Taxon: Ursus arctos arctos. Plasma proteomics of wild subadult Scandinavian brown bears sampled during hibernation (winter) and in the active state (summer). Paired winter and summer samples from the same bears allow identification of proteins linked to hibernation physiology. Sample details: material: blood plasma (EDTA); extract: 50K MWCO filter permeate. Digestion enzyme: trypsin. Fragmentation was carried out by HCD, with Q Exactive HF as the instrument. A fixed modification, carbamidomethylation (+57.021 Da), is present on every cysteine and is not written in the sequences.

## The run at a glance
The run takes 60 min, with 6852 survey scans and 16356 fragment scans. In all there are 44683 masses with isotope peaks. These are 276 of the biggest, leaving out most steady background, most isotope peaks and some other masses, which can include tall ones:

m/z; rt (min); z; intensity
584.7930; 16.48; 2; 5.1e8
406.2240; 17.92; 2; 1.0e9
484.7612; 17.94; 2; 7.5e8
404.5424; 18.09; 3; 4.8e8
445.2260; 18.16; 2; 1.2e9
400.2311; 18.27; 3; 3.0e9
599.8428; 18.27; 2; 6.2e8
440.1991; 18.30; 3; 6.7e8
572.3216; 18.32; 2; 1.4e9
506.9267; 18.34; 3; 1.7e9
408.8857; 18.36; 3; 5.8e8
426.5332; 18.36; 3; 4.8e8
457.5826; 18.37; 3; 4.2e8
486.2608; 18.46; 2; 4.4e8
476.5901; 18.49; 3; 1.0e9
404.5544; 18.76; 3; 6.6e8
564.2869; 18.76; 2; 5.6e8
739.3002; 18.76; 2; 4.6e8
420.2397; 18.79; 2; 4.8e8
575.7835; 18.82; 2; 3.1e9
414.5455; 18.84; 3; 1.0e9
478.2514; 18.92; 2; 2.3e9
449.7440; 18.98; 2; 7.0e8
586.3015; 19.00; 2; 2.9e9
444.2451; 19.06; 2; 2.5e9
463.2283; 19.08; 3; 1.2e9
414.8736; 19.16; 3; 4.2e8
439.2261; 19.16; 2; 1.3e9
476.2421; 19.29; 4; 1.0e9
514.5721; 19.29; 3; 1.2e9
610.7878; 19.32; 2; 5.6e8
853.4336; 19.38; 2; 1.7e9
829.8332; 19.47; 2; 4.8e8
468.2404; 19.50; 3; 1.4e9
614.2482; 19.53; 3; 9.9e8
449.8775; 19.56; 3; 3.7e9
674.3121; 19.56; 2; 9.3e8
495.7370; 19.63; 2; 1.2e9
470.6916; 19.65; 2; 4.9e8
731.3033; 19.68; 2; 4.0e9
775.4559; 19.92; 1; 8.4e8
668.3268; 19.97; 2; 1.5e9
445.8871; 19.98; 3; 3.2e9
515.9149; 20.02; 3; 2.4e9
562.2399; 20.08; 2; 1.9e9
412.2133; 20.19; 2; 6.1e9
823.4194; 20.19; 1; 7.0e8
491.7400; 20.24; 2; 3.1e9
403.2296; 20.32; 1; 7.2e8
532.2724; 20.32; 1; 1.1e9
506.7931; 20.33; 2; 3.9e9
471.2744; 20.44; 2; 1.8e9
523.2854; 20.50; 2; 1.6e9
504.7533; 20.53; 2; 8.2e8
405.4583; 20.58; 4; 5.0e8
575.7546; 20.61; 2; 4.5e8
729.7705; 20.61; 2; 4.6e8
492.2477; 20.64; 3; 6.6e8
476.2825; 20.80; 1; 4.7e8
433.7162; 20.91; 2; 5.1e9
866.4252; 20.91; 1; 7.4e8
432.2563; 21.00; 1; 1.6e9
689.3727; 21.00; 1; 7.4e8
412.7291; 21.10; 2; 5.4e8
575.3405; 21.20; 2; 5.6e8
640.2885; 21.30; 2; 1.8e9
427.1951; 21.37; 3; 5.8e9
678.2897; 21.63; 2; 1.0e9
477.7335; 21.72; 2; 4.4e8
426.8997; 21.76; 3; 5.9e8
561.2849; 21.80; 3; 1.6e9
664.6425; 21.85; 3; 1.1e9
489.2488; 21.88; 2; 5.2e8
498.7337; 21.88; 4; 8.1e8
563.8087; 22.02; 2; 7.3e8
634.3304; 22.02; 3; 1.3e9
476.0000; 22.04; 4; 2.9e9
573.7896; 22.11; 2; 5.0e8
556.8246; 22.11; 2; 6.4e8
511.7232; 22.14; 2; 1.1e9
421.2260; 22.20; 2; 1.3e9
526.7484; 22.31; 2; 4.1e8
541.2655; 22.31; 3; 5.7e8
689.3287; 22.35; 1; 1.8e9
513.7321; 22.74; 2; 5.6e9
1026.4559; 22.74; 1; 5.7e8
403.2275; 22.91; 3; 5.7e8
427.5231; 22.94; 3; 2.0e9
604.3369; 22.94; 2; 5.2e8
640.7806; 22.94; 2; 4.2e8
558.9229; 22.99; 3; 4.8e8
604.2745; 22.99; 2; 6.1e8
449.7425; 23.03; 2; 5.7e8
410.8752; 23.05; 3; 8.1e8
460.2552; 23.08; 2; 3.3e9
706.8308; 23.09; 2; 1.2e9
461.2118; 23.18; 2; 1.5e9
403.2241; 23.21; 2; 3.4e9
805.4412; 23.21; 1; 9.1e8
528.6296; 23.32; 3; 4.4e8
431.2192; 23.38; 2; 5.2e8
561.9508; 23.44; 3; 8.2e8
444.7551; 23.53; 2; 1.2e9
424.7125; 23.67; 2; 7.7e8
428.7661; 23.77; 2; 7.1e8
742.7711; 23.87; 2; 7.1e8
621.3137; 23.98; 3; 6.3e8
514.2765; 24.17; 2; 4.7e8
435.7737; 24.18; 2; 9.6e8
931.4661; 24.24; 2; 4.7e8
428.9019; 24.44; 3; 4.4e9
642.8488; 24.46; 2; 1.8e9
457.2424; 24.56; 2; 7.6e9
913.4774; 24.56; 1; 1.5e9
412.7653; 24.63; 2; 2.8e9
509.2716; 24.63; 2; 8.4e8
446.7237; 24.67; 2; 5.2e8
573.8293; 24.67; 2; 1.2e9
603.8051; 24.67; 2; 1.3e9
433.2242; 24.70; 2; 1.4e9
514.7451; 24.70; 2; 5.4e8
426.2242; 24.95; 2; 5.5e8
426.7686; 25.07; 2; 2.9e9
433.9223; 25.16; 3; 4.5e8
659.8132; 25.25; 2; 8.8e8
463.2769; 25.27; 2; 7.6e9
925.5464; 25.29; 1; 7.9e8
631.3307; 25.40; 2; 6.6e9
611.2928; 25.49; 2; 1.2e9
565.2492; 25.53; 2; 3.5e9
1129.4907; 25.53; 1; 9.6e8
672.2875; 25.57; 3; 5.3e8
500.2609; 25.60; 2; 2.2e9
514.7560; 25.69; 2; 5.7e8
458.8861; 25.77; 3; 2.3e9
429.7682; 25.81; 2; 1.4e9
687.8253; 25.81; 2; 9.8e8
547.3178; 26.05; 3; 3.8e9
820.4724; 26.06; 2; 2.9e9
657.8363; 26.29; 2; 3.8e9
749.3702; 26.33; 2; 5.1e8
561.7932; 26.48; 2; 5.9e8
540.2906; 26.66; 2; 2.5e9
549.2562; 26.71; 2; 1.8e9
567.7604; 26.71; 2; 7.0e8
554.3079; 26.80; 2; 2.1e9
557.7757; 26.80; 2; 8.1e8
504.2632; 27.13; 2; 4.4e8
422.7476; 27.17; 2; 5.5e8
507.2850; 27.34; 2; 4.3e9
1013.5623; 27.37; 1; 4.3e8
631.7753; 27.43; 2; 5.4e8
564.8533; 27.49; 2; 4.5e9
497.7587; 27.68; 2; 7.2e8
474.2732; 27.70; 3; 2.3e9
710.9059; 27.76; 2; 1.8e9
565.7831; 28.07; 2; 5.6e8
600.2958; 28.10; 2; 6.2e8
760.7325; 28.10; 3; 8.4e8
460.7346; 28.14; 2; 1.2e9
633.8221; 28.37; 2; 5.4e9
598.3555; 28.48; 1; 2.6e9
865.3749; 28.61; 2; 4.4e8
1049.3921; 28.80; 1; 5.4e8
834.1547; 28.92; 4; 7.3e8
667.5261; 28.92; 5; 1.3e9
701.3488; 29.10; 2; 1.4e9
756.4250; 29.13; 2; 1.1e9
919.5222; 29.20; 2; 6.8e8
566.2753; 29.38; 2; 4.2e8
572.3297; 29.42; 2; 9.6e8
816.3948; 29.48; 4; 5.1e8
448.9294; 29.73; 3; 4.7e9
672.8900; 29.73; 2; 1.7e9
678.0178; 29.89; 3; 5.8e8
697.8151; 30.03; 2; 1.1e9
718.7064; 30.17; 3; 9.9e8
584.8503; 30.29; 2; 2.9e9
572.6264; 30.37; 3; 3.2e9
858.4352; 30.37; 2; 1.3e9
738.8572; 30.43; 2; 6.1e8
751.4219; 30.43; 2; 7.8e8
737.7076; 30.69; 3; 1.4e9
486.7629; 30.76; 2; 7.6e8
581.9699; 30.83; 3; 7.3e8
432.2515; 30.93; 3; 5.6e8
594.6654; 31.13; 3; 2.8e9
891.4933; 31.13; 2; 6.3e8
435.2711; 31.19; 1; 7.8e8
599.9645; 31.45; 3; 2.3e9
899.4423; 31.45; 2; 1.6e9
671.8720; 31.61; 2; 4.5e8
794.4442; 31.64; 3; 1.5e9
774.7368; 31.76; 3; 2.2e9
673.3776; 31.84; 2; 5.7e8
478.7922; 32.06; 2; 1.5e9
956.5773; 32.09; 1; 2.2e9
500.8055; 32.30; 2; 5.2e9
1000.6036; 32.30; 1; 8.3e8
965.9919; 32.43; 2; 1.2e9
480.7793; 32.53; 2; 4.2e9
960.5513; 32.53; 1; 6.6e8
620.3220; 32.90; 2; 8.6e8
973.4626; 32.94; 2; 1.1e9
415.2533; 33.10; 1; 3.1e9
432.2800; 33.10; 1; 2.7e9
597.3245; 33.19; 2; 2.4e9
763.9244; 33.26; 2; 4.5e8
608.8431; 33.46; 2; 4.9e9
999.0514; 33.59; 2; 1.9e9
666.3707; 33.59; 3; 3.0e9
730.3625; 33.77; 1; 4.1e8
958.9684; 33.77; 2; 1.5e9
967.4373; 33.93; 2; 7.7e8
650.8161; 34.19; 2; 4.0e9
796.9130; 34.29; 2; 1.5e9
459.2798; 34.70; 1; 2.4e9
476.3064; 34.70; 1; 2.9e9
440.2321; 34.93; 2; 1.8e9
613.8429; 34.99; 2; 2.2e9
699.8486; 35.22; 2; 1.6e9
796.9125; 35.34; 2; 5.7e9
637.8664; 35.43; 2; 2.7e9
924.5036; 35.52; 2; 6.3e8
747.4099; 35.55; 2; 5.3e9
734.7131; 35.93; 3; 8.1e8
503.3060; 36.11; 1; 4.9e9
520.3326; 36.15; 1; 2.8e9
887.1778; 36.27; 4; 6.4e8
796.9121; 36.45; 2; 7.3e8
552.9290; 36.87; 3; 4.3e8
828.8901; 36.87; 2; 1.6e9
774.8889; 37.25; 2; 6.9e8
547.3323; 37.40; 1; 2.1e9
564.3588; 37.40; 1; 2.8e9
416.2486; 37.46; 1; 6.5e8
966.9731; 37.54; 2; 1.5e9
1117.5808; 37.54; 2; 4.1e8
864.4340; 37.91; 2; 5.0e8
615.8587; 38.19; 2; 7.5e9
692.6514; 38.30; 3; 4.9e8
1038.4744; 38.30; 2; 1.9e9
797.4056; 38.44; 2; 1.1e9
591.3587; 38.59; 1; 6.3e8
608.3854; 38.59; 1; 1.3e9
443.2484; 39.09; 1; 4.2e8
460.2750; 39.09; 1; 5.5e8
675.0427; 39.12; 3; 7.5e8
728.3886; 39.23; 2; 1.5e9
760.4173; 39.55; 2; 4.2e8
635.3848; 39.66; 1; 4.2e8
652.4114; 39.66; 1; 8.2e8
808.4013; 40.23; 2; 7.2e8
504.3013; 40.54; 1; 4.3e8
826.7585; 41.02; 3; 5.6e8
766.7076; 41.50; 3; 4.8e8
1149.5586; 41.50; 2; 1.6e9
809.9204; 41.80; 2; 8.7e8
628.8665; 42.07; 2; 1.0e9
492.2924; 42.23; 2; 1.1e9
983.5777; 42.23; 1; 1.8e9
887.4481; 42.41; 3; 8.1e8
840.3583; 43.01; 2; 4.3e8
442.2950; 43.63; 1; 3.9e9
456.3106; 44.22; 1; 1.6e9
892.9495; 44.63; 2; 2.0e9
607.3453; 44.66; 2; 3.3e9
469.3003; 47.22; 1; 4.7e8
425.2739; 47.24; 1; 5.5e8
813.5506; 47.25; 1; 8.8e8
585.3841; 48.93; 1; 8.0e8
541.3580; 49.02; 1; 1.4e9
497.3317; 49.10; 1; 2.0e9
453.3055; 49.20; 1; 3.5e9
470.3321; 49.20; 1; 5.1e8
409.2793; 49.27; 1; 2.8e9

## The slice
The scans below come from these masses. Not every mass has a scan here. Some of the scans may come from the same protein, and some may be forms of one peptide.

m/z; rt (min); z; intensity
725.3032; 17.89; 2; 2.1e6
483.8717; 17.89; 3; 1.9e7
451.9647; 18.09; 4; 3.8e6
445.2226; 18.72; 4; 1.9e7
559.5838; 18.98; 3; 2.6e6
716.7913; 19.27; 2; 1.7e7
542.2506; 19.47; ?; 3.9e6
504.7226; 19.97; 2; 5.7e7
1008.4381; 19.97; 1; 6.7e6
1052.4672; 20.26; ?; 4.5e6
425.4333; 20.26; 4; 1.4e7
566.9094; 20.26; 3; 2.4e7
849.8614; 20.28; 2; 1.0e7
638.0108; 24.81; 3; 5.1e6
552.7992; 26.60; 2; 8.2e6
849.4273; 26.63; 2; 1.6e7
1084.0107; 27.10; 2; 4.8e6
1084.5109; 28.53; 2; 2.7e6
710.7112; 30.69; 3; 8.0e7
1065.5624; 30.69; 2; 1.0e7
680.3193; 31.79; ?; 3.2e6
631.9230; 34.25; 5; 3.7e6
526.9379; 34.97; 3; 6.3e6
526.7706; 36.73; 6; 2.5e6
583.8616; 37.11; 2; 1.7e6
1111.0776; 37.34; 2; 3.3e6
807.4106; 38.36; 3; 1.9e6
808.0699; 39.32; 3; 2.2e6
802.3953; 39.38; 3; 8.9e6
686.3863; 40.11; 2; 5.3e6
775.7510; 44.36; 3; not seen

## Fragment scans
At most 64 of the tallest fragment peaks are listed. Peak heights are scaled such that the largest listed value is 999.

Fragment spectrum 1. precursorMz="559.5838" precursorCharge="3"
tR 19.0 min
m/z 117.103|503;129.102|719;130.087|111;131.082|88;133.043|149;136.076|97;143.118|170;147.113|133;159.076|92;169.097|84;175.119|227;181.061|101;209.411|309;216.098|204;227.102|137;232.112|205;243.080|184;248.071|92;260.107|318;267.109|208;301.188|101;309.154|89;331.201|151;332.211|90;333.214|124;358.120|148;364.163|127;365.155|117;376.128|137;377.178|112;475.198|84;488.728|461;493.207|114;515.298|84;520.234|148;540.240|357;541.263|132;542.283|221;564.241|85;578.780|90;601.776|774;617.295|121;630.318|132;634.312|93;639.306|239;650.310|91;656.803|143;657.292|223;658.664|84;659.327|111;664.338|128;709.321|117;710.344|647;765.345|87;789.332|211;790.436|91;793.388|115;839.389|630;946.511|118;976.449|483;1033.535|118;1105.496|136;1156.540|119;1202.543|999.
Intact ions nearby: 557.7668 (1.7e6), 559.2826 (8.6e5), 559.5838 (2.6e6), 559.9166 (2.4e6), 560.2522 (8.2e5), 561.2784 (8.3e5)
Peak labels: imm C(cam) (133.04), imm Y (136.08), y1 (175.12), int. SQ (216.10), int. PE (227.10), a2 (232.11), int. CS (248.07), b2 (260.11), int. EH (267.11), int. CSQ-H2O (358.12), int. PEH (364.16), int. CSQ (376.13), y3 (377.18), b4 (475.20), y8++ (488.73), int. PEHE (493.21), y4 (540.24), int. PEHEA (564.24), y10++ (601.78), y5 (639.31), y11-H2O++ (656.80), y11-NH3++ (657.29), y12++ (709.32), y6 (710.34), y13++ (789.33), y7 (839.39), y8 (976.45), y9 (1105.50), y10 (1202.54)
Ranked matches:
1. VCSQPEHEAVYS(+27.99)SR | low
2. VCSQPEHEAVYSS(+27.99)R | low
From: Alpha-2-macroglobulin (LOC103669158, A0A384CLK6, Ursus maritimus)

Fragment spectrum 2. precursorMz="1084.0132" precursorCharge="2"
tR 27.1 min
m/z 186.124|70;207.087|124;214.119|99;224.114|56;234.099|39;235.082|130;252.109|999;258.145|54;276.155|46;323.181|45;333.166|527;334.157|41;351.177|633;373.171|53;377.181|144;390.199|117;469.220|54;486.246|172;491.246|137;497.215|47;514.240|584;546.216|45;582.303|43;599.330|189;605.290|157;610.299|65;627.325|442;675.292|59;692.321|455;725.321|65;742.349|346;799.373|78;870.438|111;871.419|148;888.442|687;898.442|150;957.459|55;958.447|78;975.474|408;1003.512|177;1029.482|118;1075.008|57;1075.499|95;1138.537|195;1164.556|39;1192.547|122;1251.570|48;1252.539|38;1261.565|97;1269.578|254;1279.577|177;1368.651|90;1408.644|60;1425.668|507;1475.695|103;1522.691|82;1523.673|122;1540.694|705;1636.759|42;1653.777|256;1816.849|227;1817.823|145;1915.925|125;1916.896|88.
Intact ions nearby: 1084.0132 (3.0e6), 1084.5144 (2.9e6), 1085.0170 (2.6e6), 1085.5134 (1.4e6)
Peak labels: int. NV-CO (186.12), int. NV (214.12), a2 (224.11), b2-H2O (234.10), b2-NH3 (235.08), b2 (252.11), y2-H2O (258.15), y2 (276.16), a3 (323.18), b3-H2O (333.17), b3 (351.18), y3-NH3 (373.17), int. NVY (377.18), y3 (390.20), a4 (486.25), y4 (491.25), b4-NH3 (497.22), b4 (514.24), a5 (599.33), y5 (605.29), b5-NH3 (610.30), b5 (627.33), y6-NH3 (675.29), y6 (692.32), b6-NH3 (725.32), b6 (742.35), b7 (799.37), y8-H2O (870.44), y8-NH3 (871.42), y8 (888.44), b8 (898.44), y9-H2O (957.46), y9 (975.47), b9 (1029.48), precursor-H2O++ (1075.01), precursor-NH3++ (1075.50), y10 (1138.54), a10 (1164.56), b10 (1192.55), y11-H2O (1251.57), b11-H2O (1261.57), y11 (1269.58), b11 (1279.58), y12 (1368.65), y13-NH3 (1408.64), y13 (1425.67), b13 (1475.70), y14-H2O (1522.69), y14-NH3 (1523.67), y14 (1540.69), y15-NH3 (1636.76), y15 (1653.78), y16 (1816.85), y17 (1915.93)
Ranked matches:
1. HNVYIN(+0.98)GVMYSPVSNTNEK | fairly high
2. NHVYIN(+0.98)GVMYSPVSNTNEK | very low
From: Alpha-2-macroglobulin (LOC103669158, A0A384CLK6, Ursus maritimus)

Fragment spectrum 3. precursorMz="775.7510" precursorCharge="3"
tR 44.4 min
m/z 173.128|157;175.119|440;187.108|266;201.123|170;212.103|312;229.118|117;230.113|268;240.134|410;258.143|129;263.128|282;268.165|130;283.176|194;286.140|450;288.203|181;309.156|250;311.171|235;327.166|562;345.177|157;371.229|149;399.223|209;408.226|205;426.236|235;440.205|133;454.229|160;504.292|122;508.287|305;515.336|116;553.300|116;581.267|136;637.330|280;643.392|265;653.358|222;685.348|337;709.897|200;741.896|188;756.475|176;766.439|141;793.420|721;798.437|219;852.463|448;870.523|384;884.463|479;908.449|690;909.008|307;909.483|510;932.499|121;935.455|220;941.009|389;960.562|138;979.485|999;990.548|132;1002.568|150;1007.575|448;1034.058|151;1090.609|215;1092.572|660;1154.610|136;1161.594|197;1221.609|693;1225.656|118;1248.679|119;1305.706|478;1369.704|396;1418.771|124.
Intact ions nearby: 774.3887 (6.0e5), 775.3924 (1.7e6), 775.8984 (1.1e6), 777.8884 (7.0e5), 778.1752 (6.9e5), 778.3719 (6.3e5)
Peak labels: y1 (175.12), b3-H2O (240.13), b3 (258.14), int. LGD (286.14), y2 (288.20), b4-H2O (327.17), b4 (345.18), int. LLGS (371.23), int. LGDL (399.22), b5-H2O (426.24), y8++ (504.29), y4 (515.34), y5 (643.39), y12-CH4SO++ (653.36), y12++ (685.35), y13-CH4SO++ (709.90), y13++ (741.90), y6 (756.48), y14-CH4SO++ (766.44), y14++ (798.44), y16-CH4SO++ (852.46), y7 (870.52), y16++ (884.46), y17-CH4SO++ (909.01), y17-NH3++ (932.50), y17++ (941.01), y18++ (990.55), y8 (1007.58), y19++ (1034.06), y9-CH4SO (1090.61), y9 (1154.61), y10 (1225.66), y11-CH4SO (1248.68), y12-CH4SO (1305.71), y12 (1369.70)
Ranked matches:
1. ASVSVLGDLLGSAM(+15.99)HNIQNLLR isolated at M+1 | high
From: Alpha-2-macroglobulin (LOC103669158, A0A384CLK6, Ursus maritimus)

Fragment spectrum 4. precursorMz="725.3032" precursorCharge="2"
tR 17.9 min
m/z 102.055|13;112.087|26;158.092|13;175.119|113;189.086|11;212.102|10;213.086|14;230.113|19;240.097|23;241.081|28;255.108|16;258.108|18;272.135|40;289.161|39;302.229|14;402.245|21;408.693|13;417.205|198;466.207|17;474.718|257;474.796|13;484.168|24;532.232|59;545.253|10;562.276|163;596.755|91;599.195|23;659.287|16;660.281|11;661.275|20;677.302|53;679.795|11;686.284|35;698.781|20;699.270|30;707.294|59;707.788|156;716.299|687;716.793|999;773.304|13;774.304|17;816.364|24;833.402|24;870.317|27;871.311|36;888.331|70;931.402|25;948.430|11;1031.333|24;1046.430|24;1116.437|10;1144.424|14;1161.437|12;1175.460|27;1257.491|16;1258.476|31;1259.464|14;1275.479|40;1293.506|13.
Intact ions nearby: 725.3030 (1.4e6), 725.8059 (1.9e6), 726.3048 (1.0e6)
Peak labels: imm E (102.06), imm R-NH3 (112.09), y1-NH3 (158.09), y1 (175.12), a2 (230.11), b2-H2O (240.10), b2-NH3 (241.08), b2 (258.11), y2-NH3 (272.14), y2 (289.16), y3 (402.25), y6-NH3++ (408.69), y6++ (417.21), y7-NH3++ (466.21), y7++ (474.72), b4-H2O (484.17), y8++ (532.23), y4-NH3 (545.25), y4 (562.28), y9++ (596.76), b5-H2O (599.20), y5-H2O (659.29), y5-NH3 (660.28), y10++ (661.28), y5 (677.30), precursor-H2O++ (716.30), precursor-NH3++ (716.79), b6 (773.30), y6 (833.40), b7-H2O (870.32), b7-NH3 (871.31), b7 (888.33), y7-NH3 (931.40), y7 (948.43), b8-NH3 (1031.33), y8-NH3 (1046.43), b9-NH3 (1144.42), b9 (1161.44), b10 (1275.48)
Ranked matches:
1. QEEDDRDCINR | high
From: Alpha-2-macroglobulin (LOC103669158, A0A384CLK6, Ursus maritimus)

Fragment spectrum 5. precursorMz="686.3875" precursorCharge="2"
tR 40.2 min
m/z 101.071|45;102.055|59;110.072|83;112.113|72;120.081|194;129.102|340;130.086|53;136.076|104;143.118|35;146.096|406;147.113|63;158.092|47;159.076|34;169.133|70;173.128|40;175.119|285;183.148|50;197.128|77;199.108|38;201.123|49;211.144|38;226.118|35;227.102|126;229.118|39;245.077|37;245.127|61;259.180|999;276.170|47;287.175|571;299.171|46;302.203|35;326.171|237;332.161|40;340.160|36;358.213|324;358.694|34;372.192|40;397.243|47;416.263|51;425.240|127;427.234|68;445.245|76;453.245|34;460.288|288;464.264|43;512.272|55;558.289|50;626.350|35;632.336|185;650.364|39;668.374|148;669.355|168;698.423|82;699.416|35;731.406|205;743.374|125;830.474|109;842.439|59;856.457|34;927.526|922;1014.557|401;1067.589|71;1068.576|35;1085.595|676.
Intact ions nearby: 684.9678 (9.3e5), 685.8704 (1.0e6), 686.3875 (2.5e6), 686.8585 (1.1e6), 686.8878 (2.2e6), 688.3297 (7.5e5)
Peak labels: imm Q (101.07), imm E (102.06), a1 (112.11), imm F (120.08), y1-NH3 (158.09), int. AS (159.08), int. PV-CO (169.13), y1 (175.12), int. PV (197.13), a2 (259.18), b2 (287.18), b3 (358.21), y3 (416.26), b4-H2O (427.23), b4 (445.25), y8++ (464.26), int. PVVSE (512.27), y5 (632.34), y6 (731.41), y7 (830.47), y8 (927.53), y9 (1014.56), y10-H2O (1067.59), y10-NH3 (1068.58), y10 (1085.60)
Ranked matches:
1. (+26.02)-LFASPVVSELQR | medium
From: Alpha-2-macroglobulin (LOC103669158, A0A384CLK6, Ursus maritimus), if the peptide is right

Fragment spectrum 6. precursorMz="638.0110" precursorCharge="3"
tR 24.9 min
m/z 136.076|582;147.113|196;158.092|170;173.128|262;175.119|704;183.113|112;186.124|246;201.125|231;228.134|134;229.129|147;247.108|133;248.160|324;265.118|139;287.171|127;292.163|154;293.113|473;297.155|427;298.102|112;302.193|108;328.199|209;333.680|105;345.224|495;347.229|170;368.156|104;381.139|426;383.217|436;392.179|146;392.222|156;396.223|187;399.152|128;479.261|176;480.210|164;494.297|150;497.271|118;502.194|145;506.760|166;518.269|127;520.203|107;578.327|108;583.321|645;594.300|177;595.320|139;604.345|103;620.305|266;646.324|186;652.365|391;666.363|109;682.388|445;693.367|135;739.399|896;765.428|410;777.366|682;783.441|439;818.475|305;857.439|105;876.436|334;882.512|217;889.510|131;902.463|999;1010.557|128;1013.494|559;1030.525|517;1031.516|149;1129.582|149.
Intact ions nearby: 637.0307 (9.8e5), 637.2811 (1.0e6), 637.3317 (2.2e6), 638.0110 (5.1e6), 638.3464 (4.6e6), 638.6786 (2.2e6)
Peak labels: imm Y (136.08), y1 (147.11), int. VT-CO (173.13), int. VT-H2O (183.11), int. GK (186.12), int. VT (201.13), b5++ (228.13), y2 (248.16), b3 (287.17), b6++ (292.16), int. PAQ (297.16), y3 (347.23), b8-H2O++ (383.22), b8++ (392.22), int. PAQV (396.22), y4 (494.30), b10-NH3++ (497.27), y9-H2O++ (506.76), b6 (583.32), y6 (652.37), b7 (682.39), y7 (739.40), b8-H2O (765.43), b8 (783.44), b9 (882.51), y8 (902.46), b10 (1010.56), y9-NH3 (1013.49), y9 (1030.53), y10 (1129.58)
Ranked matches:
1. TGKPAQVTVQYSGTFVTK | high
From: Alpha-2-macroglobulin (LOC103669158, A0A384CLK6, Ursus maritimus)

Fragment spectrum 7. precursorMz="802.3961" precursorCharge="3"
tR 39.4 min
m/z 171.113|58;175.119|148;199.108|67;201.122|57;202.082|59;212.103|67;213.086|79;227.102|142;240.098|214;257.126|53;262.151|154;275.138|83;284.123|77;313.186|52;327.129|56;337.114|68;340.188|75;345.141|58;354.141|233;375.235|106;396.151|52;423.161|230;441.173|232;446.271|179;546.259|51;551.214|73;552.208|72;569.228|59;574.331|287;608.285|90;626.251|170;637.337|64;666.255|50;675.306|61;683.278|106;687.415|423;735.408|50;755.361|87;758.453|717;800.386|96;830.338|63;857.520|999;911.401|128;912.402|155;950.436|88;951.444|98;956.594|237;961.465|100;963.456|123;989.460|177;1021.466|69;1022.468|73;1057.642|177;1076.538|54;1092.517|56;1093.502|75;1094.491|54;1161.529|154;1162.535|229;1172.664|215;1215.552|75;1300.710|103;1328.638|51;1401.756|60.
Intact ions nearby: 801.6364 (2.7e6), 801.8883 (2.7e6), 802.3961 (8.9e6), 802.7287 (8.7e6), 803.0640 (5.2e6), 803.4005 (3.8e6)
Peak labels: int. VA (171.11), y1 (175.12), int. TV (201.12), int. NS (202.08), a2 (212.10), b2 (240.10), y2 (262.15), int. ALQ (313.19), int. TQD-H2O (327.13), b3-NH3 (337.11), int. TQD (345.14), b3 (354.14), y3 (375.24), b4-H2O (423.16), b4 (441.17), y4 (446.27), b5-NH3 (552.21), b5 (569.23), y5 (574.33), b6 (626.25), b7-NH3 (666.26), b7 (683.28), y6 (687.42), y7 (758.45), b8 (830.34), y8 (857.52), y9 (956.59), y10 (1057.64), y11 (1172.66), y12 (1300.71), y13 (1401.76)
Ranked matches:
1. (-17.03)-QQNSQGGFSSTQDTVVALQALSR | high
From: Alpha-2-macroglobulin (LOC103669158, A0A384CLK6, Ursus maritimus)

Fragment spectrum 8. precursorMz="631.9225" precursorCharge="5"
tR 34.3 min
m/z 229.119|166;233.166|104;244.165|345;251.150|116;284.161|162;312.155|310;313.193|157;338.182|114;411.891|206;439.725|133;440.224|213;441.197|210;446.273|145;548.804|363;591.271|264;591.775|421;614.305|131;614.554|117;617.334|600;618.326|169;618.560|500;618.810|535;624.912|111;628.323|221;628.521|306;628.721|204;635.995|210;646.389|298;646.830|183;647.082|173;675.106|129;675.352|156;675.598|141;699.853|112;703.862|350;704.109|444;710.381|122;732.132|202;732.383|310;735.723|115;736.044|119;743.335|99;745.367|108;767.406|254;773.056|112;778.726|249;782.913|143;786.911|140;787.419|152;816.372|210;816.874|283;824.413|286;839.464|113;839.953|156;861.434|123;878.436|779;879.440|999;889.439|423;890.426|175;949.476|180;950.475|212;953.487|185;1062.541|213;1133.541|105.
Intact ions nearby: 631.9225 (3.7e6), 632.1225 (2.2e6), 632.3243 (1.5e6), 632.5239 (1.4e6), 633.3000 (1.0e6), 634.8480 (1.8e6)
Peak labels: y5++ (313.19), y9+++ (411.89), b4-H2O (441.20), y8++ (548.80), y9++ (617.33), precursor-H2O^5 (628.32), precursor-NH3^5 (628.52), precursor-NH3^5 isotope (628.72), y15+++ (636.00), y11++ (710.38), y12++ (767.41), y19+++ (778.73), y20+++ (824.41), y14++ (889.44), y15++ (953.49), b10-H2O (1133.54)
Ranked matches:
1. ETLDLLHEEAVKEDNSVHWERPQKPR | fairly high
From: Alpha-2-macroglobulin (LOC103669158, A0A384CLK6, Ursus maritimus)

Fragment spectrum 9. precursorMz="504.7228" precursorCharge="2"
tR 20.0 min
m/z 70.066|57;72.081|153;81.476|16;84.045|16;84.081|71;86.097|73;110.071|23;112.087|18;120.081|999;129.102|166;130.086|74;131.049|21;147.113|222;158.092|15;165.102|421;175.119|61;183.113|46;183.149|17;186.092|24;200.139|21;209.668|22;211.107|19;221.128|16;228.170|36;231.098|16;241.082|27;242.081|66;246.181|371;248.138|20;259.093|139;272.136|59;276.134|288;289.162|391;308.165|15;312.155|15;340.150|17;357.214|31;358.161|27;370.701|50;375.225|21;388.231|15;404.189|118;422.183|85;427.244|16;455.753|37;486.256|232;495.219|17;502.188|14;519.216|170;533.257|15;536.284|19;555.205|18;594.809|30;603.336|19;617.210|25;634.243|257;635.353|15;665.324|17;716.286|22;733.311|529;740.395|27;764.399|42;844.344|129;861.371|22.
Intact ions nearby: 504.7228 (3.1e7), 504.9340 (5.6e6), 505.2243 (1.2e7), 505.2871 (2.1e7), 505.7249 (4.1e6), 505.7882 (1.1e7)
Peak labels: imm V (72.08), imm Q-NH3 (84.05), imm R-NH3 (112.09), imm F (120.08), y1-NH3 (158.09), y1 (175.12), a2 (248.14), y2-NH3 (272.14), b2 (276.13), y2 (289.16), y3 (404.19), y7-H2O++ (422.18), y4-NH3 (502.19), y4 (519.22), y5-NH3 (617.21), y5 (634.24), y6-NH3 (716.29), y6 (733.31), y7-NH3 (844.34), y7 (861.37)
Ranked matches:
1. FQVDDDNR | high
From: Alpha-2-macroglobulin (LOC103669158, A0A384CLK6, Ursus maritimus)
Looks chimeric with: VGLHEVEVK [z=2] - y1 (147.11), y2 (246.18), y3 (375.23), b5 (536.28), y5 (603.34), b6 (635.35), y6 (740.40), b7 (764.40)

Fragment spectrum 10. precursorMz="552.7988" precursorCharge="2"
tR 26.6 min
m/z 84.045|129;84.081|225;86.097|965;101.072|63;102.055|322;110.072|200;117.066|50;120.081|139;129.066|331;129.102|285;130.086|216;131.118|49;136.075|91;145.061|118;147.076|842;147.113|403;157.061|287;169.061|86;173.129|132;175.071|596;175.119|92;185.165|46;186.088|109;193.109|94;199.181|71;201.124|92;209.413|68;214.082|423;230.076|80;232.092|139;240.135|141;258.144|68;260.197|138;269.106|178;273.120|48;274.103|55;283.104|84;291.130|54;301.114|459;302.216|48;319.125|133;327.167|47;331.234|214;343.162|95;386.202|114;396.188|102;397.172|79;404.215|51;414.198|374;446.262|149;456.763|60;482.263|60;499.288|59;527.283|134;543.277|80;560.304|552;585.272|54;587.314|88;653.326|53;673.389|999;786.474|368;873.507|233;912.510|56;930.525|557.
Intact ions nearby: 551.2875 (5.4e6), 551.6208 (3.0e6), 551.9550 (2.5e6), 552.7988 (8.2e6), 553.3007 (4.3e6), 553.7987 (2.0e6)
Peak labels: imm K-NH3 (84.08), imm L/I (86.10), int. SG-CO (117.07), y1-H2O (129.10), y1-NH3 (130.09), int. SG (145.06), a2 (147.08), y1 (147.11), b2-H2O (157.06), int. SL-CO (173.13), b2 (175.07), int. SL (201.12), b3-H2O (214.08), int. NN(+0.98) (230.08), b3 (232.09), int. GSL-H2O (240.14), int. GSL (258.14), y2 (260.20), a4 (291.13), b4-H2O (301.11), b4 (319.13), y3 (331.23), int. LNN(+0.98) (343.16), b5-H2O (414.20), y4 (446.26), y9-H2O++ (456.76), b6-H2O (527.28), y5-NH3 (543.28), y5 (560.30), y6 (673.39), y7 (786.47), y8 (873.51), y9-H2O (912.51), y9 (930.53)
Ranked matches:
1. SSGSLLNN(+0.98)AIK | high
From: Alpha-2-macroglobulin (LOC103669158, A0A384CLK6, Ursus maritimus)

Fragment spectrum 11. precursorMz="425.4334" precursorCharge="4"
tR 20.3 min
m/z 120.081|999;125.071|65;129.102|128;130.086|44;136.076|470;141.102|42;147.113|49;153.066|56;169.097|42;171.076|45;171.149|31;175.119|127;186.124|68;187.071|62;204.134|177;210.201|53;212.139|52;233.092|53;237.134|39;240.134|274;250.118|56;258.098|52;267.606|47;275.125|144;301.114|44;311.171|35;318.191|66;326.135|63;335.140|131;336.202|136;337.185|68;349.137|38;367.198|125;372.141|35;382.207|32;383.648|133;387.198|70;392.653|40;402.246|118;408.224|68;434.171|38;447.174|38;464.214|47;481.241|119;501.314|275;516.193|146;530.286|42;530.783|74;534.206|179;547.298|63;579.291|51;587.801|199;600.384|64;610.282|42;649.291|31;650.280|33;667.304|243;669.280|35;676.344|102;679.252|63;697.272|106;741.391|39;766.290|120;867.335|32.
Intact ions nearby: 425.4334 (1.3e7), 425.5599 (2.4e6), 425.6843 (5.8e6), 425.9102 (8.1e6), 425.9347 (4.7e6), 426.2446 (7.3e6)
Peak labels: imm F (120.08), y1-H2O (129.10), y1-NH3 (130.09), imm Y (136.08), y1 (147.11), y2-H2O (186.12), int. GE (187.07), y2 (204.13), b6+++ (233.09), b5++ (267.61), b2 (275.13), int. GEN (301.11), b6++ (349.14), y3 (367.20), b3-H2O (372.14), b7-H2O++ (383.65), b7++ (392.65), b8-H2O++ (434.17), b4 (447.17), y4-NH3 (464.21), y4 (481.24), b5-H2O (516.19), b5 (534.21), y5 (610.28), y6-H2O (649.29), y6-NH3 (650.28), y6 (667.30), b6-H2O (679.25), b6 (697.27), b7-H2O (766.29), b8-H2O (867.34)
Ranked matches:
1. HHDGSYSTFGENYGK | high
From: Alpha-2-macroglobulin (LOC103669158, A0A384CLK6, Ursus maritimus)
Looks chimeric with: HVVPNEVVVQR [z=3] - y1 (175.12), b2 (237.13), b3 (336.20), y3 (402.25), y4 (501.31), b5 (547.30), y5 (600.38), b6 (676.34)

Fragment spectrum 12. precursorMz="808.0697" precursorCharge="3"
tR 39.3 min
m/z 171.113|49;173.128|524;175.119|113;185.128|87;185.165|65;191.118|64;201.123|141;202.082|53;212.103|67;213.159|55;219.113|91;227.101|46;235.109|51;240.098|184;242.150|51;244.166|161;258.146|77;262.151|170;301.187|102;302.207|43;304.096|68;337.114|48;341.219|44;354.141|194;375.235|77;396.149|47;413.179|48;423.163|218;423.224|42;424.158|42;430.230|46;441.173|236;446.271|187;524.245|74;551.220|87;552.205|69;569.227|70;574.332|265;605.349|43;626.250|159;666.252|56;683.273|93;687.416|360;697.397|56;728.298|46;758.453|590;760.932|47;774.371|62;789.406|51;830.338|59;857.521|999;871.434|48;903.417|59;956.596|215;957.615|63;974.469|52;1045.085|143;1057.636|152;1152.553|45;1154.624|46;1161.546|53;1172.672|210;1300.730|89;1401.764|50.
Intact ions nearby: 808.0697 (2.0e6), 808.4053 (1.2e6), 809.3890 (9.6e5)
Compared with scan 7, the neutral mass is about 17.02 Da heavier. The peaks in common include scan 7's y6, y7, y8, y9, y10, y11, y12 and y13.
Peak labels: int. VA (171.11), int. TV-CO (173.13), y1 (175.12), int. AL (185.13), int. TV (201.12), int. NS (202.08), int. FS (235.11), b2-NH3 (240.10), int. LQ (242.15), y2 (262.15), b3-NH3 (354.14), y3 (375.24), b4-NH3 (441.17), y4 (446.27), b5-NH3 (569.23), y5 (574.33), b6-NH3 (626.25), b7-NH3 (683.27), y6 (687.42), y7 (758.45), b8-NH3 (830.34), y8 (857.52), y9 (956.60), y10 (1057.64), y11 (1172.67), y12 (1300.73), y13 (1401.76)
Ranked matches:
1. QQNSQGGFSSTQDTVVALQALSR | high
From: Alpha-2-macroglobulin (LOC103669158, A0A384CLK6, Ursus maritimus)

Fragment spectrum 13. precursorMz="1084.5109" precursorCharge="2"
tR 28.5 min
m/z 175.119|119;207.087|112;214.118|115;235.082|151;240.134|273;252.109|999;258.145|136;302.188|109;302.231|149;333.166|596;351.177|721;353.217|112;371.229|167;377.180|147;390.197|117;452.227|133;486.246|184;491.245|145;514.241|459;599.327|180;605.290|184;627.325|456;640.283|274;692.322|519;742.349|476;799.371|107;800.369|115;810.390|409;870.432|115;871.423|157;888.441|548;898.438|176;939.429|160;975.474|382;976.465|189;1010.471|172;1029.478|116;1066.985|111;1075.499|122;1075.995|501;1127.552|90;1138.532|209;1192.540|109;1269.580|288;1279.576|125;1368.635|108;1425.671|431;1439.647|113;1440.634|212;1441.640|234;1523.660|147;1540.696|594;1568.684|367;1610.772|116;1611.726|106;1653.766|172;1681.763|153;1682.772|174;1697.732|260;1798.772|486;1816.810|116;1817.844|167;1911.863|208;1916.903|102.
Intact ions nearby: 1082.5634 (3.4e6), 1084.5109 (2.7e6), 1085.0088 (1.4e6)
Peak labels: int. NV (214.12), b2-NH3 (235.08), b2 (252.11), y2-H2O (258.15), b3-H2O (333.17), b3 (351.18), int. NVY (377.18), y3 (390.20), a4 (486.25), y4 (491.25), b4 (514.24), a5 (599.33), y5 (605.29), b5 (627.33), b11++ (640.28), y6 (692.32), b6 (742.35), b7 (799.37), b7 isotope (800.37), y8-H2O (870.43), y8-NH3 (871.42), y8 (888.44), b8 (898.44), y9 (975.47), b9 (1029.48), precursor-NH3++ (1075.50), precursor-NH3++ isotope (1076.00), y10 (1138.53), b10 (1192.54), y11 (1269.58), b11 (1279.58), y12 (1368.64), y13 (1425.67), y14-NH3 (1523.66), y14 (1540.70), y15 (1653.77), y16 (1816.81)
Ranked matches:
1. HNVYIN(+0.98)GVMYSPVSNTNEK isolated at M+1 | fairly high
From: Alpha-2-macroglobulin (LOC103669158, A0A384CLK6, Ursus maritimus)

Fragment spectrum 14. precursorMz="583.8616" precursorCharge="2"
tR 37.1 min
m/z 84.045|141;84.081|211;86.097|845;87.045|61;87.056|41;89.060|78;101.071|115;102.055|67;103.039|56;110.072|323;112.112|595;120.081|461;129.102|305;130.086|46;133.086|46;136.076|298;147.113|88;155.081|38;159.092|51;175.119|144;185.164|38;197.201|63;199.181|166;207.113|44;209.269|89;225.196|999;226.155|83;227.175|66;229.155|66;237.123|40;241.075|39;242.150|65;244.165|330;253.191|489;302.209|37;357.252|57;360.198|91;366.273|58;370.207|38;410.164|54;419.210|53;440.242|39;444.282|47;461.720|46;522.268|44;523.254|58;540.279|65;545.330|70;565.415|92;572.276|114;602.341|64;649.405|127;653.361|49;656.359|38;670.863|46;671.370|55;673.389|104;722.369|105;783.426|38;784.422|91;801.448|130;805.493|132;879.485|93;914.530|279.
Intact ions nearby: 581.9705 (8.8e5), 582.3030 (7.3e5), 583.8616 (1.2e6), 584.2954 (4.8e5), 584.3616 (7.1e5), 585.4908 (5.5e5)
Peak labels: imm Q-NH3 (84.05), imm K-NH3 (84.08), imm L/I (86.10), imm Q (101.07), a1 (112.11), y1-H2O (129.10), y1-NH3 (130.09), y1 (147.11), int. LL-CO (199.18), a2 (225.20), y2-H2O (226.16), int. LL (227.18), int. LQ (242.15), y2 (244.17), b2 (253.19), y3 (357.25), b3 (366.27), int. LQQ (370.21), y4 (444.28), y5 (545.33), y6-NH3 (656.36), y6 (673.39), y7-NH3 (784.42), y7 (801.45), y8 (914.53)
Ranked matches:
1. (+26.02)-LLLQQTSLPK | medium
From: Alpha-2-macroglobulin (LOC103669158, A0A384CLK6, Ursus maritimus), if the peptide is right

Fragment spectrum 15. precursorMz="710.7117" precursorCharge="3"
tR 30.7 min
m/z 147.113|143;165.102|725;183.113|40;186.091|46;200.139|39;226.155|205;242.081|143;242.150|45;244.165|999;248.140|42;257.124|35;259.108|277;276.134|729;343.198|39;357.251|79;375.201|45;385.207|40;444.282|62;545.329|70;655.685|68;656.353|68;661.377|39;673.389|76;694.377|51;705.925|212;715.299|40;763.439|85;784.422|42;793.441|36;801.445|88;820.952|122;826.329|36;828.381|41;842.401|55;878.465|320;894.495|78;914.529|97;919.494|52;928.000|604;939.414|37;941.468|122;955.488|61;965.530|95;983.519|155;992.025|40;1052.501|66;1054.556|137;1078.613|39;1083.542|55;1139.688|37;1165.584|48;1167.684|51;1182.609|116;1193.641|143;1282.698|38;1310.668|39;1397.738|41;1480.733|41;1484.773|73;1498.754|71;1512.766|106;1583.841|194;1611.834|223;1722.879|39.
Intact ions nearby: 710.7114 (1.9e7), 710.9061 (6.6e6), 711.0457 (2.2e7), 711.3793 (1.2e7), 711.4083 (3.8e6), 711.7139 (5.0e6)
Peak labels: y1 (147.11), y2-H2O (226.16), int. LQ (242.15), y2 (244.17), a2 (248.14), int. QQ (257.12), b2-NH3 (259.11), b2 (276.13), y3 (357.25), b3 (375.20), y4 (444.28), y5 (545.33), y6 (673.39), y12++ (705.93), y13++ (763.44), y7-NH3 (784.42), y7 (801.45), y14++ (820.95), y15++ (878.47), y8 (914.53), y16-NH3++ (919.49), y16++ (928.00), y17++ (992.03)
Ranked matches:
1. FQVDDDNRLLLQQTSLPK | high
From: Alpha-2-macroglobulin (LOC103669158, A0A384CLK6, Ursus maritimus)
Looks chimeric with: VKDLATVYVDAVK [z=2] - b3 (343.20), y6 (694.38), y7 (793.44), y8 (894.50), y9 (965.53), y10 (1078.61), y11 (1193.64)

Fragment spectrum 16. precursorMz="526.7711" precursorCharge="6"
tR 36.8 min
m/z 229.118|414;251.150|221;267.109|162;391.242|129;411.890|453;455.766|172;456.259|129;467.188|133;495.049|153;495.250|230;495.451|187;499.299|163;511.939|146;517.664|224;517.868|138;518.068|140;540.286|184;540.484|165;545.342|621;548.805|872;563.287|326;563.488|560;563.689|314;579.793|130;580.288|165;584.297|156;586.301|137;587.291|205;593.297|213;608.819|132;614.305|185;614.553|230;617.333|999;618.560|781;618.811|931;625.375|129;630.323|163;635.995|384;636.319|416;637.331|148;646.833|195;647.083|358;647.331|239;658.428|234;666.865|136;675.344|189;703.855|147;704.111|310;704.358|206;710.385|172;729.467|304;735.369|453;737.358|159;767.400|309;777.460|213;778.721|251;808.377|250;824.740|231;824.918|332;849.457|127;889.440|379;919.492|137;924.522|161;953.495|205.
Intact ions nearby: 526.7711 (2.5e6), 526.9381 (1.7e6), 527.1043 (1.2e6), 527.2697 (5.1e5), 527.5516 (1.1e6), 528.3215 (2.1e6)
Same neutral mass as scan 8, in a different charge state, but 2 min later. Shared peaks include scan 8's y9++, y9+++, y11++, y12++, y14++, y15++, y15+++ and y19+++.
Peak labels: y6++ (391.24), y9+++ (411.89), y7++ (455.77), int. HEEA (467.19), y12+++ (511.94), y8-NH3++ (540.29), y8++ (548.81), y14+++ (593.30), y9-NH3++ (608.82), y9++ (617.33), y5 (625.38), y15+++ (636.00), y10++ (666.87), y11++ (710.39), y12++ (767.40), y19+++ (778.72), y13++ (824.92), y14++ (889.44), y15++ (953.50)
Ranked matches:
1. ETLDLLHEEAVKEDNSVHWERPQKPR | fairly high
From: Alpha-2-macroglobulin (LOC103669158, A0A384CLK6, Ursus maritimus)

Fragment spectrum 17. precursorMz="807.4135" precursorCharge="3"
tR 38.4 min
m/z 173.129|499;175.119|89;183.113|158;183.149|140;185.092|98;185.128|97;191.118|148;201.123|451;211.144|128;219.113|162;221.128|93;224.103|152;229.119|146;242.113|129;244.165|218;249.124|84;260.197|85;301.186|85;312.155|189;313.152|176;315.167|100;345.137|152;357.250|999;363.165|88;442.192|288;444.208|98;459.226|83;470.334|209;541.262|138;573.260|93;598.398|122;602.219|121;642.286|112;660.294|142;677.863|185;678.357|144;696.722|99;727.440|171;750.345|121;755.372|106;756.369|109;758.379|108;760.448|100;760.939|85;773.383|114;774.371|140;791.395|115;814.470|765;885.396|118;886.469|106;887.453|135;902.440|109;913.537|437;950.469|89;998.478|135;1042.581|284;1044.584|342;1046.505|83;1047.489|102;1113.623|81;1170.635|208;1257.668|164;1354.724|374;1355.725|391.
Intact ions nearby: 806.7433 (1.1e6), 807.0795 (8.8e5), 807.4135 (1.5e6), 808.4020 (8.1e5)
Peak labels: int. LP-CO (183.15), int. PS (185.09), a2 (201.12), int. LP (211.14), int. TF-CO (221.13), int. PSG-H2O (224.10), b2 (229.12), int. PSG (242.11), int. TF (249.12), y2 (260.20), b3-H2O (312.16), int. PSGA (313.15), int. NSL (315.17), y3 (357.25), int. TFN (363.17), int. PSGAE (442.19), int. VSEQ (444.21), b4-H2O (459.23), y4 (470.33), int. PSGAEV (541.26), b5-H2O (573.26), y5 (598.40), b6-H2O (660.29), y13++ (677.86), y6 (727.44), b7-H2O (773.38), b7-NH3 (774.37), b7 (791.40), y7 (814.47), b8-H2O (886.47), b8-NH3 (887.45), y8 (913.54), y9 (1042.58), b9-H2O (1046.51), b9-NH3 (1047.49), y10 (1113.62), y11 (1170.64), y12 (1257.67), y13 (1354.72), y13 isotope (1355.73)
Ranked matches:
1. EVTFNSLLCPSGAEVSEQLPLK isolated at M+2 | high
From: Alpha-2-macroglobulin (LOC103669158, A0A384CLK6, Ursus maritimus)

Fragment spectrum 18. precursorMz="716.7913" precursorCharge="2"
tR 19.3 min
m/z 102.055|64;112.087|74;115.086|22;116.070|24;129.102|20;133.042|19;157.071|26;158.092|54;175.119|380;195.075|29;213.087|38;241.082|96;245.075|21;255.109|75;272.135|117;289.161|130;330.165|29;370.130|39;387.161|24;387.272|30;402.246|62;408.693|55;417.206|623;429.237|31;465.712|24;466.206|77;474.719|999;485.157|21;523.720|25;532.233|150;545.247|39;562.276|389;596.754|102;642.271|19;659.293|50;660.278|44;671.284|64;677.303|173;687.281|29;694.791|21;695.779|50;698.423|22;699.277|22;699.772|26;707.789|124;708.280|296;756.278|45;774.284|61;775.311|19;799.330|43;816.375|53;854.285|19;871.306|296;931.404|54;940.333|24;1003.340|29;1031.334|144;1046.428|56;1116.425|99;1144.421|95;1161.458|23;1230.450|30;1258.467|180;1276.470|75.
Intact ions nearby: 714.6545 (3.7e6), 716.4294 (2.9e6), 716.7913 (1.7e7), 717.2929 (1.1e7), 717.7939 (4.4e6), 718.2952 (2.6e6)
Compared with scan 4, this peptide measures about 17.02 Da lighter. The peaks in common include that scan's y2, y3, y4, y5, y6++, y7++, y8++ and y9++. Shifted by that mass: scan 4's b2 to 241.08, b6 to 756.28, b7 to 871.31, b9 to 1144.42, b10 to 1258.47.
Peak labels: imm E (102.06), imm R-NH3 (112.09), imm C(cam) (133.04), y1-NH3 (158.09), y1 (175.12), a2 (213.09), b2 (241.08), int. ED (245.08), y2-NH3 (272.14), y2 (289.16), int. DDR (387.16), y3 (402.25), y6-NH3++ (408.69), y6++ (417.21), y7-H2O++ (465.71), y7-NH3++ (466.21), y7++ (474.72), y8-NH3++ (523.72), y8++ (532.23), y4-NH3 (545.25), y4 (562.28), y9++ (596.75), y5-H2O (659.29), y5-NH3 (660.28), y5 (677.30), precursor-H2O++ (707.79), precursor-NH3++ (708.28), b6 (756.28), y6-NH3 (816.38), b7-NH3 (854.29), b7 (871.31), y7-NH3 (931.40), a8 (1003.34), b8 (1031.33), y8-NH3 (1046.43), a9 (1116.43), b9 (1144.42), b10 (1258.47)
Ranked matches:
1. (-17.03)-QEEDDRDCINR | high
From: Alpha-2-macroglobulin (LOC103669158, A0A384CLK6, Ursus maritimus)

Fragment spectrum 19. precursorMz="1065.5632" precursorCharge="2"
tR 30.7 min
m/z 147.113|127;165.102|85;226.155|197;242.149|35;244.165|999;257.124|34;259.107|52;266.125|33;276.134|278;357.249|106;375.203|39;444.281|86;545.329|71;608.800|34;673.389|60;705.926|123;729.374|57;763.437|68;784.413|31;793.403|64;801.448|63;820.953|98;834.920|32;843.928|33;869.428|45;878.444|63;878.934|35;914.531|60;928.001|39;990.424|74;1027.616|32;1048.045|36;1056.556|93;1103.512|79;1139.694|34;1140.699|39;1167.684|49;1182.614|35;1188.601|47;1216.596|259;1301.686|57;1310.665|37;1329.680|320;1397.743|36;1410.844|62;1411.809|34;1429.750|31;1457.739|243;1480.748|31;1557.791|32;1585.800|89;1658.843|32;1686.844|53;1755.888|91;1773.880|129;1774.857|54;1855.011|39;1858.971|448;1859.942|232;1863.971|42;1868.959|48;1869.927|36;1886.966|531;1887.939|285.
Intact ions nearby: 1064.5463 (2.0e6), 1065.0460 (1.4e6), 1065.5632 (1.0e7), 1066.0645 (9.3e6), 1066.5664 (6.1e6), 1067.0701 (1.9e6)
The same neutral mass as scan 15, at another charge and at about the same time. The peaks in common include scan 15's y5, y6, y7, y8, y12++, y13++, y14++ and y16++.
Peak labels: y1 (147.11), y2-H2O (226.16), int. LQ (242.15), y2 (244.17), int. QQ (257.12), b2-NH3 (259.11), b2 (276.13), y3 (357.25), b3 (375.20), y4 (444.28), y5 (545.33), b10++ (608.80), y6 (673.39), y12++ (705.93), b12++ (729.37), y13++ (763.44), y7-NH3 (784.41), b13++ (793.40), y7 (801.45), y14++ (820.95), b14-H2O++ (834.92), b14++ (843.93), b15-H2O++ (878.44), b15-NH3++ (878.93), y8 (914.53), y16++ (928.00), b8 (990.42), y9 (1027.62), precursor-H2O++ (1056.56), b9 (1103.51), y10 (1140.70), a10 (1188.60), b10 (1216.60), a11 (1301.69), b11 (1329.68), y12 (1410.84), a12 (1429.75), b12 (1457.74), b13 (1585.80), a14 (1658.84), b14 (1686.84), b15 (1773.88), a16 (1858.97), b16-H2O (1868.96), b16-NH3 (1869.93), b16 (1886.97)
Ranked matches:
1. FQVDDDNRLLLQQTSLPK | high
From: Alpha-2-macroglobulin (LOC103669158, A0A384CLK6, Ursus maritimus)

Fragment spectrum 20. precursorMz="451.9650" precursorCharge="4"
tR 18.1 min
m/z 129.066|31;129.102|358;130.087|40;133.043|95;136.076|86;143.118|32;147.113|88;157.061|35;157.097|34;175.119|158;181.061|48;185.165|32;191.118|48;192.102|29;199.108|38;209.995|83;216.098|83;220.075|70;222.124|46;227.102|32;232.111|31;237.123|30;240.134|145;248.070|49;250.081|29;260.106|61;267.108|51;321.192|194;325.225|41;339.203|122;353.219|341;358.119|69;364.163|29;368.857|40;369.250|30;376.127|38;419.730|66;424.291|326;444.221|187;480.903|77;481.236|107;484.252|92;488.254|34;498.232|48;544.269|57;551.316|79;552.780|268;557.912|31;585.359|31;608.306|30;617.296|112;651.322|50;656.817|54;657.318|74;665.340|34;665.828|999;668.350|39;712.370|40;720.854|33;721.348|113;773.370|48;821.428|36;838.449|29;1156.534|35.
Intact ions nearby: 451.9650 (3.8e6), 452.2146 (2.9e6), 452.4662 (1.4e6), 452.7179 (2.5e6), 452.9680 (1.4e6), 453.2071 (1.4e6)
Peak labels: imm C(cam) (133.04), imm Y (136.08), y1 (175.12), int. PE-CO (199.11), int. SQ (216.10), int. CS-CO (220.08), int. PE (227.10), a2 (232.11), int. CS (248.07), b2 (260.11), int. EH (267.11), int. CSQ-H2O (358.12), int. PEH (364.16), y9+++ (368.86), int. CSQ (376.13), y7++ (419.73), y11+++ (444.22), y8++ (484.25), y4-NH3 (488.25), y9-NH3++ (544.27), y9++ (552.78), y10++ (617.30), y5-NH3 (651.32), y11-H2O++ (656.82), y11-NH3++ (657.32), y11++ (665.83), y5 (668.35), y12-H2O++ (720.85), y12-NH3++ (721.35), y13++ (773.37), y7-NH3 (821.43), y7 (838.45)
Ranked matches:
1. VCSQPEHEAVYSSRR | high
From: Alpha-2-macroglobulin (LOC103669158, A0A384CLK6, Ursus maritimus)

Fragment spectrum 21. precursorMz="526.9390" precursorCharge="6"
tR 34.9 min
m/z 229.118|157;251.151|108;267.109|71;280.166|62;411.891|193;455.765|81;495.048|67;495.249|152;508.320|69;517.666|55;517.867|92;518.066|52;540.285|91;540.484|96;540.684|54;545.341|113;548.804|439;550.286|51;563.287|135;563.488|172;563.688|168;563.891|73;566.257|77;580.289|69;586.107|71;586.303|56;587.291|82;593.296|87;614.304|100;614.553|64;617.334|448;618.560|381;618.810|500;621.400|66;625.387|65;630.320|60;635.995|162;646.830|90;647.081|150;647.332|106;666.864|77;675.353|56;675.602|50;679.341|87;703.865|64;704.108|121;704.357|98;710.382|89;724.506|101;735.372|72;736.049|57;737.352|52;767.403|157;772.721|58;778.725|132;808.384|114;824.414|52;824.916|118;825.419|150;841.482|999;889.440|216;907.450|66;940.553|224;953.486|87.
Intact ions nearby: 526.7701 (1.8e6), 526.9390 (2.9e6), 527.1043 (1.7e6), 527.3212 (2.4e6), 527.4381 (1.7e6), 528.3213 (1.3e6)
Peak labels: y9+++ (411.89), y7++ (455.77), y8-NH3++ (540.29), y8++ (548.80), y13+++ (550.29), y14+++ (593.30), y9++ (617.33), y15+++ (636.00), y10++ (666.86), y11++ (710.38), y12++ (767.40), y19+++ (778.73), y20+++ (824.41), y13++ (824.92), y13++ isotope (825.42), y14++ (889.44), y15++ (953.49)
Ranked matches:
1. ETLDLLHEEAVKEDNSVHWERPQKPR isolated at M+1 | fairly high
From: Alpha-2-macroglobulin (LOC103669158, A0A384CLK6, Ursus maritimus)

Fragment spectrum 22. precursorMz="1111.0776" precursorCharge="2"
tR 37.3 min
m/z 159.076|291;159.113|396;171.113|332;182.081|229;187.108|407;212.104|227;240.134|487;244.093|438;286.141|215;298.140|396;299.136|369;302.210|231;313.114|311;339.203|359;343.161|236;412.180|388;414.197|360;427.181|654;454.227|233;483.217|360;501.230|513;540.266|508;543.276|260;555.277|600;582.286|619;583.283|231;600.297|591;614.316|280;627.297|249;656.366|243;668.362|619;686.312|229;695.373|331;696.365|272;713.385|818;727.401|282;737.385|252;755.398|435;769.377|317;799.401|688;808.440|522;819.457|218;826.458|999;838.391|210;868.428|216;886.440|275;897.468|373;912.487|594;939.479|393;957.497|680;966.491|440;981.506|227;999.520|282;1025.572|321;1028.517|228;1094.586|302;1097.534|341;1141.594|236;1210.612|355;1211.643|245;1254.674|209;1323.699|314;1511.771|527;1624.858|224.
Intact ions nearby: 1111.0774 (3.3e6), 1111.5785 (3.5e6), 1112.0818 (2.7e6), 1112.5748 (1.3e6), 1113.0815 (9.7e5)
Peak labels: b2 (171.11), y1 (182.08), b3 (286.14), int. PEA (298.14), int. VDQ (343.16), b4 (414.20), int. PEAE (427.18), b5-H2O (483.22), b5 (501.23), int. PEAEL (540.27), b6-H2O (582.29), b6 (600.30), int. PEAELS (627.30), b7-H2O (695.37), b7-NH3 (696.37), b7 (713.39), b8 (826.46), b9 (957.50), b14 (1511.77), b15 (1624.86)
Ranked matches:
1. AVDQSVLLMKPEAELSAASVY | high
From: Alpha-2-macroglobulin (LOC103669158, A0A384CLK6, Ursus maritimus)

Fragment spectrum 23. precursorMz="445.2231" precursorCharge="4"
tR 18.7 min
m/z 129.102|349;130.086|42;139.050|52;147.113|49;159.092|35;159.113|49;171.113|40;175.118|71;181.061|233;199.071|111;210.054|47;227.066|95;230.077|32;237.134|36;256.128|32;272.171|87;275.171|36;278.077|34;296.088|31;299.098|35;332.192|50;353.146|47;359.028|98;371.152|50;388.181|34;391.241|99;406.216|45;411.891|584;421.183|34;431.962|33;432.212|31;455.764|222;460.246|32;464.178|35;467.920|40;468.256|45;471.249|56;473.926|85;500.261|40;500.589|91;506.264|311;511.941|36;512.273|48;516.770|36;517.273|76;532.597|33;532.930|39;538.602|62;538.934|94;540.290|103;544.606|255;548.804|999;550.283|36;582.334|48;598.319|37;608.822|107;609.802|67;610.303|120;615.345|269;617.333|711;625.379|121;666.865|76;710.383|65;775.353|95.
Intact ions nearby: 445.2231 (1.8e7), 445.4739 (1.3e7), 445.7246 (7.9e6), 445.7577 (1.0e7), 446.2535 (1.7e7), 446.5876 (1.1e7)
Against scan 8, this peptide measures about 1377.71 Da lighter. The peaks in common include that scan's y8++, y9++, y9+++ and y11++.
Peak labels: imm W (159.09), y1 (175.12), b2-H2O (227.07), int. DN (230.08), int. VH (237.13), y2 (272.17), y6++ (391.24), y9+++ (411.89), y7++ (455.76), y11+++ (473.93), y12+++ (511.94), y12+++ isotope (512.27), y8-NH3++ (540.29), y8++ (548.80), y13+++ (550.28), y9-NH3++ (608.82), y9++ (617.33), y5 (625.38), y10++ (666.87), y11++ (710.38)
Ranked matches:
1. EDNSVHWERPQKPR | high
From: Alpha-2-macroglobulin (LOC103669158, A0A384CLK6, Ursus maritimus)

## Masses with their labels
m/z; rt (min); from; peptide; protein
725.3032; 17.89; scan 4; QEEDDRDCINR; Alpha-2-macroglobulin (A0A384CLK6)
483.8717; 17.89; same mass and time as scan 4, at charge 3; QEEDDRDCINR; Alpha-2-macroglobulin (A0A384CLK6)
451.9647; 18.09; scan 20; VCSQPEHEAVYSSRR; Alpha-2-macroglobulin (A0A384CLK6)
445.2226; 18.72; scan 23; EDNSVHWERPQKPR; Alpha-2-macroglobulin (A0A384CLK6)
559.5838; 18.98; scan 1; VCSQPEHEAVYS(+27.99)SR (site uncertain); Alpha-2-macroglobulin (A0A384CLK6)
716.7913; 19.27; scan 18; (-17.03)-QEEDDRDCINR; Alpha-2-macroglobulin (A0A384CLK6)
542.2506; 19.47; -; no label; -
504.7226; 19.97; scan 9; FQVDDDNR; Alpha-2-macroglobulin (A0A384CLK6)
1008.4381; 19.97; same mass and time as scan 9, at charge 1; FQVDDDNR; Alpha-2-macroglobulin (A0A384CLK6)
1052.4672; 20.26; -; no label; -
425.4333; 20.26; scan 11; HHDGSYSTFGENYGK; Alpha-2-macroglobulin (A0A384CLK6)
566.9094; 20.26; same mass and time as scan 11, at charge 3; HHDGSYSTFGENYGK; Alpha-2-macroglobulin (A0A384CLK6)
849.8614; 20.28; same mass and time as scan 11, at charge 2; HHDGSYSTFGENYGK; Alpha-2-macroglobulin (A0A384CLK6)
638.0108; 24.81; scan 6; TGKPAQVTVQYSGTFVTK; Alpha-2-macroglobulin (A0A384CLK6)
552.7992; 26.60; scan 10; SSGSLLNN(+0.98)AIK; Alpha-2-macroglobulin (A0A384CLK6)
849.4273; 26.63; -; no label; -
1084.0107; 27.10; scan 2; HNVYIN(+0.98)GVMYSPVSNTNEK; Alpha-2-macroglobulin (A0A384CLK6)
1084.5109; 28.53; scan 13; HNVYIN(+0.98)GVMYSPVSNTNEK isolated at M+1; Alpha-2-macroglobulin (A0A384CLK6)
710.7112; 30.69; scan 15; FQVDDDNRLLLQQTSLPK; Alpha-2-macroglobulin (A0A384CLK6)
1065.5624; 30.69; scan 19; FQVDDDNRLLLQQTSLPK; Alpha-2-macroglobulin (A0A384CLK6)
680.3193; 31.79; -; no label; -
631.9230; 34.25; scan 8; ETLDLLHEEAVKEDNSVHWERPQKPR; Alpha-2-macroglobulin (A0A384CLK6)
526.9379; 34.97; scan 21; ETLDLLHEEAVKEDNSVHWERPQKPR isolated at M+1; Alpha-2-macroglobulin (A0A384CLK6)
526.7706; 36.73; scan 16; ETLDLLHEEAVKEDNSVHWERPQKPR; Alpha-2-macroglobulin (A0A384CLK6)
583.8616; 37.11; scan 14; (+26.02)-LLLQQTSLPK (uncertain); Alpha-2-macroglobulin (A0A384CLK6), if the peptide is right
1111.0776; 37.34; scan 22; AVDQSVLLMKPEAELSAASVY; Alpha-2-macroglobulin (A0A384CLK6)
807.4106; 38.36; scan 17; EVTFNSLLCPSGAEVSEQLPLK isolated at M+2; Alpha-2-macroglobulin (A0A384CLK6)
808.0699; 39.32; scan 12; QQNSQGGFSSTQDTVVALQALSR; Alpha-2-macroglobulin (A0A384CLK6)
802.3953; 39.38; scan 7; (-17.03)-QQNSQGGFSSTQDTVVALQALSR; Alpha-2-macroglobulin (A0A384CLK6)
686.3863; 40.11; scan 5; (+26.02)-LFASPVVSELQR (uncertain); Alpha-2-macroglobulin (A0A384CLK6), if the peptide is right
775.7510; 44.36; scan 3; ASVSVLGDLLGSAM(+15.99)HNIQNLLR isolated at M+1; Alpha-2-macroglobulin (A0A384CLK6)

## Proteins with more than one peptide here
- Scans 1, 2, 3, 4, 6, 7, 8, 9, 10, 11, 12, 13, 15, 16, 17, 18, 19, 20, 21, 22 and 23: 15 peptides of Alpha-2-macroglobulin (LOC103669158, A0A384CLK6, Ursus maritimus). These scans cover residues 624-644, 662-691, 715-729, 939-960, 972-993, 1046-1060, 1108-1118, 1191-1216, 1267-1289 and 1298-1333 of its 1500 residues. Scans 5 and 14 may belong here too.